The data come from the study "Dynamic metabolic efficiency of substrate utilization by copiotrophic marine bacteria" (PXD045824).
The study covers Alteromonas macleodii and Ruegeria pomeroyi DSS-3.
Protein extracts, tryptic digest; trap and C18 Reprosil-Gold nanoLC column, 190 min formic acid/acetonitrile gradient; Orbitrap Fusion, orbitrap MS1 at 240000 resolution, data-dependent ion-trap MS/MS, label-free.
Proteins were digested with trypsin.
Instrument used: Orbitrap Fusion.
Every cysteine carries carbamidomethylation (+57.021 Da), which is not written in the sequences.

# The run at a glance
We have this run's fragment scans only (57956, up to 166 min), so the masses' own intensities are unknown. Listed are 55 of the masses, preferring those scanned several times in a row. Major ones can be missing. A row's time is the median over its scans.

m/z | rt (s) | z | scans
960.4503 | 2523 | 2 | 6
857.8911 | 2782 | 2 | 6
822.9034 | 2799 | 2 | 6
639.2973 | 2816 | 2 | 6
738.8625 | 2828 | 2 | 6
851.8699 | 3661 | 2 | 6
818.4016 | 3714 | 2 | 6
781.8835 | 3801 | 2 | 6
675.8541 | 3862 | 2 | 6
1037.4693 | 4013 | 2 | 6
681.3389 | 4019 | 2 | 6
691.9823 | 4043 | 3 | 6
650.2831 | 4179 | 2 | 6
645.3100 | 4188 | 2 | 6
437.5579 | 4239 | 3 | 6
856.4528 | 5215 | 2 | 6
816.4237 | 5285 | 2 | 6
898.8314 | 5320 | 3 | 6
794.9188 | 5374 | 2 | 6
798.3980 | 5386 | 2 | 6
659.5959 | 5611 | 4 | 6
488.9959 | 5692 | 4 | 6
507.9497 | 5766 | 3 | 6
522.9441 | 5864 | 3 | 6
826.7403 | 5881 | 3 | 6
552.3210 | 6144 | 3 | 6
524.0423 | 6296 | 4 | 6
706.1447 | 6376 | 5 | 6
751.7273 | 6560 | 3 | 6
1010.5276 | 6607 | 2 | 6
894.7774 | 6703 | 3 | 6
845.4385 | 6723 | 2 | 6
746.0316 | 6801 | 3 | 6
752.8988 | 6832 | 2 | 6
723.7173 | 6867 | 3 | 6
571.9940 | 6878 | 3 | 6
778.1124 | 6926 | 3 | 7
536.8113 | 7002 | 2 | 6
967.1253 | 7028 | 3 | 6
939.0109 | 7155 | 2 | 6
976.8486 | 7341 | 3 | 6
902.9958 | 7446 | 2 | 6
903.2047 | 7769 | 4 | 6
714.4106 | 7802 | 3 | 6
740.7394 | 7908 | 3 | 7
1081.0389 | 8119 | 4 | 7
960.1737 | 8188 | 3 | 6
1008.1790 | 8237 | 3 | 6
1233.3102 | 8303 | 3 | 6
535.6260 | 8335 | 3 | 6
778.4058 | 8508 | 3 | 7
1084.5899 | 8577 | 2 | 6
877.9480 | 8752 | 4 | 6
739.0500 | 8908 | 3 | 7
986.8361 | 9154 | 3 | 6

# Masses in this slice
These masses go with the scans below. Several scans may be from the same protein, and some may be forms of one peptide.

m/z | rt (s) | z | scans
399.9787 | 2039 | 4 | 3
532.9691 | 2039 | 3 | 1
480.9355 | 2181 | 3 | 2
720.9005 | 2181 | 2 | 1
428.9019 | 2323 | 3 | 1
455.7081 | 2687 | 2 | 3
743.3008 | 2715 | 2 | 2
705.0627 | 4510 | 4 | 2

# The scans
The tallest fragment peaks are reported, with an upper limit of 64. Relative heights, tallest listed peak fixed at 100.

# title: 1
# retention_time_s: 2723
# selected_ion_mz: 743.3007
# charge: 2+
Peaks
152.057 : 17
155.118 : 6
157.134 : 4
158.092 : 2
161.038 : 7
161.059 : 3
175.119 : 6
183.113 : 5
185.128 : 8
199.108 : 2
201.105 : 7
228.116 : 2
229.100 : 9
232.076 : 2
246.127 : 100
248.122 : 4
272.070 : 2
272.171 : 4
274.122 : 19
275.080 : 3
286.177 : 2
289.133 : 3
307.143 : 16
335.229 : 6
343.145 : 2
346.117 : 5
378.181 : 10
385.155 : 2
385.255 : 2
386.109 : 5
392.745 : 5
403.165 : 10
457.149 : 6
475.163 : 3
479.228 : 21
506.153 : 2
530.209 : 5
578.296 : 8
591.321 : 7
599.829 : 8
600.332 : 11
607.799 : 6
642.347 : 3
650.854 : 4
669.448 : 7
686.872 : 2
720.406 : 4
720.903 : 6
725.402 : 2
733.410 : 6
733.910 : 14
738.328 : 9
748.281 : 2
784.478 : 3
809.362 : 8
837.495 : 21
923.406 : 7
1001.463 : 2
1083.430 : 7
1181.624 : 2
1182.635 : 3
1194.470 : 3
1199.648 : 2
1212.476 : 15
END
Proposed peptide: CIECNACVTACK
Confidence in the match: 99%
Alternative assignments: none found
Fragment matches: 232.08 = internal-AC, 246.13 = a2, 274.12 = b2, 275.08 = internal-CN, 289.13 = y2-H2O, 307.14 = y2, 346.12 = internal-CNA, 378.18 = y3, 385.16 = b3-H2O, 403.17 = b3, 475.16 = internal-ECNA, 479.23 = y4, 578.30 = y5, 738.33 = y6, 748.28 = b6, 809.36 = y7, 923.41 = y8, 1083.43 = y9, 1194.47 = y10-H2O, 1212.48 = y10
Another precursor seems to contribute: LATPTTDDKRLPR/2 at m/z 742.41, with 175.12 = y1, 185.13 = b2, 272.17 = y2, 286.18 = b3, 385.26 = y3, 669.45 = y5, 784.48 = y6

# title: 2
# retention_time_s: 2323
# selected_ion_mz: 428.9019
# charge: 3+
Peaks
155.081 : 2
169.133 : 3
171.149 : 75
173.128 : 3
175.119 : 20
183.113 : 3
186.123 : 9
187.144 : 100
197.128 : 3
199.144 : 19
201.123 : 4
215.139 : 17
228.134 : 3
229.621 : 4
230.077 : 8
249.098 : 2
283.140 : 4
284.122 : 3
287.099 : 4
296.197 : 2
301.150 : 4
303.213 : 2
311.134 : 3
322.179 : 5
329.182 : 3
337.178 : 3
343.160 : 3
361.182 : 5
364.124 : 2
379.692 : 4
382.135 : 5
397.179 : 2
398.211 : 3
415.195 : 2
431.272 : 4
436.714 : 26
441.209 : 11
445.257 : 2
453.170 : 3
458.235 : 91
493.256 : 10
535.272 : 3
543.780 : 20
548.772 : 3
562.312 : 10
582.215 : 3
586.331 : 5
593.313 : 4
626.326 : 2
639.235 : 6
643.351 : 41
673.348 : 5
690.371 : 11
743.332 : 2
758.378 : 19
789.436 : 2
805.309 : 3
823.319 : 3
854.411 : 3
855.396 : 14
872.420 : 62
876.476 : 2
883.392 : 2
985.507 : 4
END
Proposed peptide: VVTINDGKPGER
Confidence in the match: 99%
Alternative assignments: none found
Fragment matches: 155.08 = internal-PG, 171.15 = a2, 173.13 = internal-VT-CO, 175.12 = y1, 183.11 = internal-VT-H2O, 186.12 = internal-GK, 187.14 = internal-TI-CO, 197.13 = internal-TI-H2O, 199.14 = b2, 201.12 = internal-VT, 215.14 = internal-TI, 228.13 = internal-IN, 229.62 = y4²⁺, 230.08 = internal-ND, 284.12 = internal-PGE, 287.10 = internal-NDG, 301.15 = internal-DGK, 322.18 = y6²⁺, 329.18 = internal-TIN, 343.16 = internal-IND, 361.18 = y3, 379.69 = y7²⁺, 415.20 = internal-NDGK, 436.71 = y8²⁺, 441.21 = y4-NH3, 458.24 = y4, 493.26 = y9²⁺, 535.27 = y10-NH3²⁺, 543.78 = y10²⁺, 586.33 = y5, 593.31 = y11²⁺, 626.33 = y6-NH3, 643.35 = y6, 758.38 = y7, 854.41 = y8-H2O, 855.40 = y8-NH3, 872.42 = y8, 985.51 = y9
Another precursor seems to contribute: VDEHAEGPSVQMQKR/4 at m/z 428.46, with 303.21 = y2, 431.27 = y3, 562.31 = y4, 690.37 = y5, 789.44 = y6, 876.48 = y7

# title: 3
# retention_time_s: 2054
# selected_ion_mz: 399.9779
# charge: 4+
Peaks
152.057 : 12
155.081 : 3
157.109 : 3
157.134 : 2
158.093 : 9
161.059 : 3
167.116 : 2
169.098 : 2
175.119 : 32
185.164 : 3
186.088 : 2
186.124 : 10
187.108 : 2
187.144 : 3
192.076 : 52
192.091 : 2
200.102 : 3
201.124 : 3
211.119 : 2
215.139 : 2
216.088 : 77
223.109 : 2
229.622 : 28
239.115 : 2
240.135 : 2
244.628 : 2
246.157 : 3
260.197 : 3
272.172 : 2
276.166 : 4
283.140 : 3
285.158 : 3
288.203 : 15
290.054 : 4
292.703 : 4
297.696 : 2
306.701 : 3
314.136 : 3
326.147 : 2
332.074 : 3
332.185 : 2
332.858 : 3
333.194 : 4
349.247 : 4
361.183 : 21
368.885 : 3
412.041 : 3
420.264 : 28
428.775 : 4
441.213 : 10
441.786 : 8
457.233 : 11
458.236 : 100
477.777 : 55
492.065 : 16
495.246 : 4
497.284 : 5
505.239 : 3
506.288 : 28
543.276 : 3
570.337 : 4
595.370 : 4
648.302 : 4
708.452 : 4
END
Against scan 2, the neutral mass is about 312.20 Da heavier. The peaks in common include that scan's y1, y3, y4 and y4²⁺.
Proposed peptide: RRVVTINDGKPGER
Confidence in the match: 99%
Alternative assignments: none found
Fragment matches: 155.08 = internal-PG, 157.11 = b2²⁺, 158.09 = y1-NH3, 175.12 = y1, 186.12 = internal-GK, 187.14 = internal-TI-CO, 201.12 = internal-VT, 215.14 = internal-TI, 229.62 = y4²⁺, 285.16 = y5-NH3²⁺, 297.70 = b5-H2O²⁺, 306.70 = b5²⁺, 361.18 = y3, 420.26 = b7²⁺, 441.21 = y4-NH3, 458.24 = y4, 477.78 = b8²⁺, 497.28 = b9-H2O²⁺, 506.29 = b9²⁺, 570.34 = b10²⁺, 595.37 = b5-NH3, 708.45 = b6-NH3

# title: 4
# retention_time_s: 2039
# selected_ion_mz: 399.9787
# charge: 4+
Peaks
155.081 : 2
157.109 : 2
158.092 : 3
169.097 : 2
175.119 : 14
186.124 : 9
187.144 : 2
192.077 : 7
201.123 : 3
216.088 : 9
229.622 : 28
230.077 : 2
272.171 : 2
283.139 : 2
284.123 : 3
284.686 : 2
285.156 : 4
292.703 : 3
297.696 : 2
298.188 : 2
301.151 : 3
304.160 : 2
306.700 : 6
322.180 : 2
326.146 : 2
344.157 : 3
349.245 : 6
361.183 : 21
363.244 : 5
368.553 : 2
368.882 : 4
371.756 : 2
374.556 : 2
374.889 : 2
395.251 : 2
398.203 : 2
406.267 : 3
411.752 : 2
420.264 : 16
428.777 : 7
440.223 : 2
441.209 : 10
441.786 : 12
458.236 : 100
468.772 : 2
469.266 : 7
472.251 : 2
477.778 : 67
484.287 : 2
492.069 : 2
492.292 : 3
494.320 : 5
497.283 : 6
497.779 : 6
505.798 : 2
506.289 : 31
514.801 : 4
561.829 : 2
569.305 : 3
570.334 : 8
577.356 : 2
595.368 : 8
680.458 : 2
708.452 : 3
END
The same precursor as scan 3 and at about the same time. Shared peaks include scan 3's b7²⁺, b8²⁺, b9²⁺, b10²⁺, y1, y3, y4 and y4²⁺.
Proposed peptide: RRVVTINDGKPGER
Confidence in the match: 99%
Alternative assignments: none found
Fragment matches: 155.08 = internal-PG, 157.11 = b2²⁺, 158.09 = y1-NH3, 175.12 = y1, 186.12 = internal-GK, 201.12 = internal-VT, 229.62 = y4²⁺, 230.08 = internal-ND, 284.12 = internal-PGE, 285.16 = y5-NH3²⁺, 297.70 = b5-H2O²⁺, 298.19 = b5-NH3²⁺, 301.15 = internal-DGK, 304.16 = y2, 306.70 = b5²⁺, 322.18 = y6²⁺, 344.16 = y3-NH3, 361.18 = y3, 363.24 = b6²⁺, 395.25 = b3-NH3, 398.20 = internal-DGKP, 411.75 = b7-NH3²⁺, 420.26 = b7²⁺, 440.22 = y4-H2O, 441.21 = y4-NH3, 458.24 = y4, 468.77 = b8-H2O²⁺, 469.27 = b8-NH3²⁺, 477.78 = b8²⁺, 494.32 = b4-NH3, 497.28 = b9-H2O²⁺, 497.78 = b9-NH3²⁺, 506.29 = b9²⁺, 569.31 = y5-NH3, 570.33 = b10²⁺, 595.37 = b5-NH3, 708.45 = b6-NH3

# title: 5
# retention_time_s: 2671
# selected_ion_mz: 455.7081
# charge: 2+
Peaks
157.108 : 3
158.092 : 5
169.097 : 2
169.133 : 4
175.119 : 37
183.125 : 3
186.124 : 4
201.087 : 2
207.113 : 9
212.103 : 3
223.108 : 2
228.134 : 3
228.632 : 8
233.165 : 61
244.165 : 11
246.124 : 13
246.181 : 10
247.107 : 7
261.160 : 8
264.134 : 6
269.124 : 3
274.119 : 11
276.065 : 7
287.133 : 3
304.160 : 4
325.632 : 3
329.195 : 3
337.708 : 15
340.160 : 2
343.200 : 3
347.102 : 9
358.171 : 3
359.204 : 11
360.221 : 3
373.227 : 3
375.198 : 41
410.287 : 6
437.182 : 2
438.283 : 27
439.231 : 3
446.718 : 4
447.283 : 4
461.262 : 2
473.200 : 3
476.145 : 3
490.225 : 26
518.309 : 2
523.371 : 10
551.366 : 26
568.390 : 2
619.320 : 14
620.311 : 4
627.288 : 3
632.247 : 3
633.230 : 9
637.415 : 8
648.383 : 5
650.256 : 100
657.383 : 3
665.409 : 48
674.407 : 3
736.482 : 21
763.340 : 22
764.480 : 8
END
Proposed peptide: FLCDAER
Confidence in the match: 99%
Alternative assignments: none found
Fragment matches: 157.11 = y1-H2O, 158.09 = y1-NH3, 175.12 = y1, 201.09 = internal-AE, 233.17 = a2, 261.16 = b2, 276.07 = internal-CD, 287.13 = y2-NH3, 304.16 = y2, 325.63 = y5²⁺, 347.10 = internal-CDA, 358.17 = y3-NH3, 375.20 = y3, 473.20 = y4-NH3, 476.15 = internal-CDAE, 490.23 = y4, 632.25 = y5-H2O, 633.23 = y5-NH3, 650.26 = y5, 763.34 = y6
Another precursor seems to contribute: RAPLLNVK/2 at m/z 455.80, with 246.18 = y2, 438.28 = b4, 551.37 = b5, 665.41 = b6, 764.48 = b7

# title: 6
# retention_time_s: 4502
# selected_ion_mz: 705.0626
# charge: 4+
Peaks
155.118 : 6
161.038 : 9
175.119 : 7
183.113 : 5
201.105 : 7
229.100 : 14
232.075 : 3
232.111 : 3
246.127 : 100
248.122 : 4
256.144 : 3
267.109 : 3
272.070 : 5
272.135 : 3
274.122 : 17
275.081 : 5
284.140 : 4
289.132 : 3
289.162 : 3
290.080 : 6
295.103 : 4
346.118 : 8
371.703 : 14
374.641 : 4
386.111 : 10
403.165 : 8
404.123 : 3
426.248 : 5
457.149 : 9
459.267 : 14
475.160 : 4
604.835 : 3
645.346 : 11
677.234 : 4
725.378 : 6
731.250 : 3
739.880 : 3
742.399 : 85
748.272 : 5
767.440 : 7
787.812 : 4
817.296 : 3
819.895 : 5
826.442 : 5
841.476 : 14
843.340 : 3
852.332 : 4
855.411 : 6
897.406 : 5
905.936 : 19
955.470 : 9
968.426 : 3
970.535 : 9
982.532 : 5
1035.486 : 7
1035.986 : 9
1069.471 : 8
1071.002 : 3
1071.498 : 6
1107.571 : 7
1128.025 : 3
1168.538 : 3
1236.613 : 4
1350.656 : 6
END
Against scan 1, this peptide measures about 1331.63 Da heavier. The peaks in common include that scan's b2, b3 and b6.
Proposed peptide: CIECNACVTACKNEHEVPWGINR
Confidence in the match: 99%
Alternative assignments: none found
Fragment matches: 175.12 = y1, 232.08 = internal-AC, 246.13 = a2, 256.14 = internal-PW-CO, 267.11 = internal-EH, 272.07 = internal-EC-H2O, 272.14 = y2-NH3, 274.12 = b2, 275.08 = internal-CN, 284.14 = internal-PW, 289.13 = internal-CK, 289.16 = y2, 290.08 = internal-EC, 346.12 = internal-CNA, 371.70 = y6²⁺, 386.11 = internal-ECN-H2O, 403.17 = b3, 404.12 = internal-ECN, 459.27 = y4, 475.16 = internal-ECNA, 645.35 = y5, 677.23 = b5, 725.38 = y6-NH3, 731.25 = b6-NH3, 739.88 = y12²⁺, 742.40 = y6, 748.27 = b6, 819.90 = y13²⁺, 855.41 = y14²⁺, 905.94 = y15²⁺, 955.47 = y16²⁺, 1035.49 = y17²⁺, 1035.99 = y17²⁺ M+1, 1071.00 = y18²⁺, 1071.50 = y18²⁺ M+1, 1107.57 = y9, 1128.03 = y19²⁺, 1236.61 = y10, 1350.66 = y11

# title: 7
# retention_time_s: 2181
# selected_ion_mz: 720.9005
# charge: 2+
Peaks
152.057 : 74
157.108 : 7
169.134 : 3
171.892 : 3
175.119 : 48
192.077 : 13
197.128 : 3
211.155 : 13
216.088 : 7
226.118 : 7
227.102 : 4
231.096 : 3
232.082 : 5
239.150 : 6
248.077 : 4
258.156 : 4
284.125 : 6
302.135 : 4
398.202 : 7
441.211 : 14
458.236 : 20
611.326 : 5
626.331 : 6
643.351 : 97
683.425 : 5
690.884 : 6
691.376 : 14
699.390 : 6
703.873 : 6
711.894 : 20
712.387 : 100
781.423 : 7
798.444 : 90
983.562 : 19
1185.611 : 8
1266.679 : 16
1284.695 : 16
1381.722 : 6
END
Against scan 2, the neutral mass is about 156.10 Da heavier. The peaks in common include scan 2's y1, y4 and y6.
Proposed peptide: RVVTINDGKPGER
Confidence in the match: 99%
Alternative assignments: none found
Fragment matches: 157.11 = y1-H2O, 175.12 = y1, 239.15 = b2-NH3, 284.13 = internal-PGE, 398.20 = internal-DGKP, 441.21 = y4-NH3, 458.24 = y4, 626.33 = y6-NH3, 643.35 = y6, 683.43 = b6, 711.89 = prec-H2O²⁺, 712.39 = prec-NH3²⁺, 781.42 = b7-NH3, 798.44 = b7, 983.56 = b9, 1185.61 = y11, 1266.68 = b12, 1284.70 = y12

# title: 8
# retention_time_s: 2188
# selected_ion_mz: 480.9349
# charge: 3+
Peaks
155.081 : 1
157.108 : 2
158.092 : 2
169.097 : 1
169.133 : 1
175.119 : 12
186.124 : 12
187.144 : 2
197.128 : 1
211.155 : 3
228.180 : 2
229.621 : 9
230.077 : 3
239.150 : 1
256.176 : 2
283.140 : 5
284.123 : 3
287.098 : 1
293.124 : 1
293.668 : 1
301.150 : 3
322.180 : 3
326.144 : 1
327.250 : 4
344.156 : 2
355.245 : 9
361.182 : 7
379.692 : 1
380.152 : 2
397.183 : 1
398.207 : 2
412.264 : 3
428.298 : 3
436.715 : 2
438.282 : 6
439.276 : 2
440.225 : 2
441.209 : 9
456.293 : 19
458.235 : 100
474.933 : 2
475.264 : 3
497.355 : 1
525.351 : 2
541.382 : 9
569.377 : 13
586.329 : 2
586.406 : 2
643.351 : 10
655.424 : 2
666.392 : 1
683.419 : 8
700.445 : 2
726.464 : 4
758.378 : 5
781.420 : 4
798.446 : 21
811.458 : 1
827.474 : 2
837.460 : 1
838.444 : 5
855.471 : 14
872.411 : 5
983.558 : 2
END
The same neutral mass as scan 7, in a different charge state and at about the same time. The peaks in common include scan 7's b6, b7, b9, y1, y4 and y6.
Proposed peptide: RVVTINDGKPGER
Confidence in the match: 99%
Alternative assignments: none found
Fragment matches: 155.08 = internal-PG, 157.11 = y1-H2O, 158.09 = y1-NH3, 175.12 = y1, 186.12 = internal-GK, 228.18 = a2, 229.62 = y4²⁺, 230.08 = internal-ND, 239.15 = b2-NH3, 256.18 = b2, 284.12 = internal-PGE, 287.10 = internal-NDG, 293.67 = y5²⁺, 301.15 = internal-DGK, 322.18 = y6²⁺, 327.25 = a3, 344.16 = y3-NH3, 355.25 = b3, 361.18 = y3, 379.69 = y7²⁺, 428.30 = a4, 436.72 = y8²⁺, 438.28 = b4-H2O, 440.23 = y4-H2O, 441.21 = y4-NH3, 456.29 = b4, 458.24 = y4, 474.93 = prec-H2O³⁺, 475.26 = prec-NH3³⁺, 541.38 = a5, 569.38 = b5, 586.33 = y5, 643.35 = y6, 655.42 = a6, 666.39 = b6-NH3, 683.42 = b6, 758.38 = y7, 781.42 = b7-NH3, 798.45 = b7, 827.47 = a8, 837.46 = b8-H2O, 838.44 = b8-NH3, 855.47 = b8, 983.56 = b9

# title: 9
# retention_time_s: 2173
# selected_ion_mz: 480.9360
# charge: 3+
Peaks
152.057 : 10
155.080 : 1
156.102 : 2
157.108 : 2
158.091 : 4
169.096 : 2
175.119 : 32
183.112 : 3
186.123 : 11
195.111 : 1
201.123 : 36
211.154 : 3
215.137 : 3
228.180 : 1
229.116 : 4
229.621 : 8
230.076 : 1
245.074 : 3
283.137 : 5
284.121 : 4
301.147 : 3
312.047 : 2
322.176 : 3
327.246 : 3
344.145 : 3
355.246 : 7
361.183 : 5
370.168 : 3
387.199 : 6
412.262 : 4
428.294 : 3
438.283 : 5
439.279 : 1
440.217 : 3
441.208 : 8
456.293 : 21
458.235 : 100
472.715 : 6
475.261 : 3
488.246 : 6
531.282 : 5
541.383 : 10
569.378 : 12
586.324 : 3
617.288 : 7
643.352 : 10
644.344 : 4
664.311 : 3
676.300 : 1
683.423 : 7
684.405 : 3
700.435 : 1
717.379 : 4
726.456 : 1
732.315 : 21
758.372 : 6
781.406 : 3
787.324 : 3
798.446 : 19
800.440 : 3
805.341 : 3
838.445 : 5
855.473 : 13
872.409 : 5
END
The same neutral mass as scan 7, at another charge and at about the same time. Shared peaks include that scan's b6, b7, y1, y4 and y6.
Proposed peptide: RVVTINDGKPGER
Confidence in the match: 99%
Alternative assignments: none found
Fragment matches: 155.08 = internal-PG, 157.11 = y1-H2O, 158.09 = y1-NH3, 175.12 = y1, 183.11 = internal-VT-H2O, 186.12 = internal-GK, 201.12 = internal-VT, 215.14 = internal-TI, 228.18 = a2, 229.62 = y4²⁺, 230.08 = internal-ND, 322.18 = y6²⁺, 327.25 = a3, 355.25 = b3, 361.18 = y3, 438.28 = b4-H2O, 440.22 = y4-H2O, 441.21 = y4-NH3, 456.29 = b4, 458.24 = y4, 475.26 = prec-NH3³⁺, 541.38 = a5, 569.38 = b5, 586.32 = y5, 643.35 = y6, 683.42 = b6, 758.37 = y7, 781.41 = b7-NH3, 798.45 = b7, 838.45 = b8-NH3, 855.47 = b8, 872.41 = y8

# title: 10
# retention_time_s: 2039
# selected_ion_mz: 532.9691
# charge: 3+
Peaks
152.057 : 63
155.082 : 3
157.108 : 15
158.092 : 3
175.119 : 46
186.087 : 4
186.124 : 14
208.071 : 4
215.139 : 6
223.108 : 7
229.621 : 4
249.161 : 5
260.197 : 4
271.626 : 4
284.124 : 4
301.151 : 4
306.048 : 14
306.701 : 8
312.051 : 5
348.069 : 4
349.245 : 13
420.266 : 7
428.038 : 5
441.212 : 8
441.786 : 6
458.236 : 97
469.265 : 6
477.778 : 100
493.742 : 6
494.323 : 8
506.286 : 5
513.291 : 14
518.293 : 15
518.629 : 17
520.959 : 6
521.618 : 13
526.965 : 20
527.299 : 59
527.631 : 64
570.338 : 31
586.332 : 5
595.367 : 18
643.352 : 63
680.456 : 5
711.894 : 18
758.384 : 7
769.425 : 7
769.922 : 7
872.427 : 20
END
Same neutral mass as scan 4, in a different charge state and at about the same time. Shared peaks include that scan's b5²⁺, b7²⁺, b8²⁺, b9²⁺, b10²⁺, y1, y4 and y4²⁺.
Proposed peptide: RRVVTINDGKPGER
Confidence in the match: 99%
Alternative assignments: none found
Fragment matches: 155.08 = internal-PG, 157.11 = b2²⁺, 158.09 = y1-NH3, 175.12 = y1, 186.12 = internal-GK, 215.14 = internal-TI, 229.62 = y4²⁺, 284.12 = internal-PGE, 301.15 = internal-DGK, 306.70 = b5²⁺, 420.27 = b7²⁺, 441.21 = y4-NH3, 458.24 = y4, 469.27 = b8-NH3²⁺, 477.78 = b8²⁺, 494.32 = b4-NH3, 506.29 = b9²⁺, 526.97 = prec-H2O³⁺, 527.30 = prec-NH3³⁺, 527.63 = prec-NH3³⁺ M+1, 570.34 = b10²⁺, 586.33 = y5, 595.37 = b5-NH3, 643.35 = y6, 711.89 = b13²⁺, 758.38 = y7, 872.43 = y8

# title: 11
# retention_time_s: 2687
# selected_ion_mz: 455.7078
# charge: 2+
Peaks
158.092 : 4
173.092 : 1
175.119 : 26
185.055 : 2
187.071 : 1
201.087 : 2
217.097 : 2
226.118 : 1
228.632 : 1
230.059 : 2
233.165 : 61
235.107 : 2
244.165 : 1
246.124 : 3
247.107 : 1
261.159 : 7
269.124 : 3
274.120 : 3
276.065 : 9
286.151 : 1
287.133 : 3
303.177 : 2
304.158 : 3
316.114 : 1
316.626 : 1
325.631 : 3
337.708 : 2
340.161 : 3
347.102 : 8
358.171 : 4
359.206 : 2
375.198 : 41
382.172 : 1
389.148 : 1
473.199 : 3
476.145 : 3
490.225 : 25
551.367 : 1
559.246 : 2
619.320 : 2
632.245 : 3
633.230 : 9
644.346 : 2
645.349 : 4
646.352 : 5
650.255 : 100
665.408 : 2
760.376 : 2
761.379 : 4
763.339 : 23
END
The same precursor as scan 5 and at about the same time. Shared peaks include scan 5's b2, y1, y2, y3, y4, y5, y5²⁺ and y6.
Proposed peptide: FLCDAER
Confidence in the match: 99%
Alternative assignments: none found
Fragment matches: 158.09 = y1-NH3, 173.09 = internal-AE-CO, 175.12 = y1, 187.07 = internal-DA, 201.09 = internal-AE, 233.17 = a2, 246.12 = internal-LC-CO, 261.16 = b2, 274.12 = internal-LC, 276.07 = internal-CD, 286.15 = y2-H2O, 287.13 = y2-NH3, 304.16 = y2, 316.11 = internal-DAE, 316.63 = y5-H2O²⁺, 325.63 = y5²⁺, 347.10 = internal-CDA, 358.17 = y3-NH3, 375.20 = y3, 382.17 = y6²⁺, 389.15 = internal-LCD, 473.20 = y4-NH3, 476.15 = internal-CDAE, 490.23 = y4, 632.25 = y5-H2O, 633.23 = y5-NH3, 650.26 = y5, 763.34 = y6

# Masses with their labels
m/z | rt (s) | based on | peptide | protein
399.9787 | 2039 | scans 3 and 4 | RRVVTINDGKPGER | Formate dehydrogenase, iron-sulfur subunit, putative (Q5LSH3)
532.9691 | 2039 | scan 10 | RRVVTINDGKPGER | Formate dehydrogenase, iron-sulfur subunit, putative (Q5LSH3)
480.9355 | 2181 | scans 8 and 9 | RVVTINDGKPGER | Formate dehydrogenase, iron-sulfur subunit, putative (Q5LSH3)
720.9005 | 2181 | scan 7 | RVVTINDGKPGER | Formate dehydrogenase, iron-sulfur subunit, putative (Q5LSH3)
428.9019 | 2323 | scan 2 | VVTINDGKPGER | Formate dehydrogenase, iron-sulfur subunit, putative (Q5LSH3)
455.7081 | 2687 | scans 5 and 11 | FLCDAER | Formate dehydrogenase, iron-sulfur subunit, putative (Q5LSH3)
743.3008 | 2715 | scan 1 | CIECNACVTACK | Formate dehydrogenase, iron-sulfur subunit, putative (Q5LSH3)
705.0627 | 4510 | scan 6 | CIECNACVTACKNEHEVPWGINR | Formate dehydrogenase, iron-sulfur subunit, putative (Q5LSH3)

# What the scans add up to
- Scans 1, 2, 3, 4, 5, 6, 7, 8, 9, 10 and 11: 6 peptides of Formate dehydrogenase, iron-sulfur subunit, putative (SPO1795, Q5LSH3). These scans cover residues 6-49 of its 197 residues.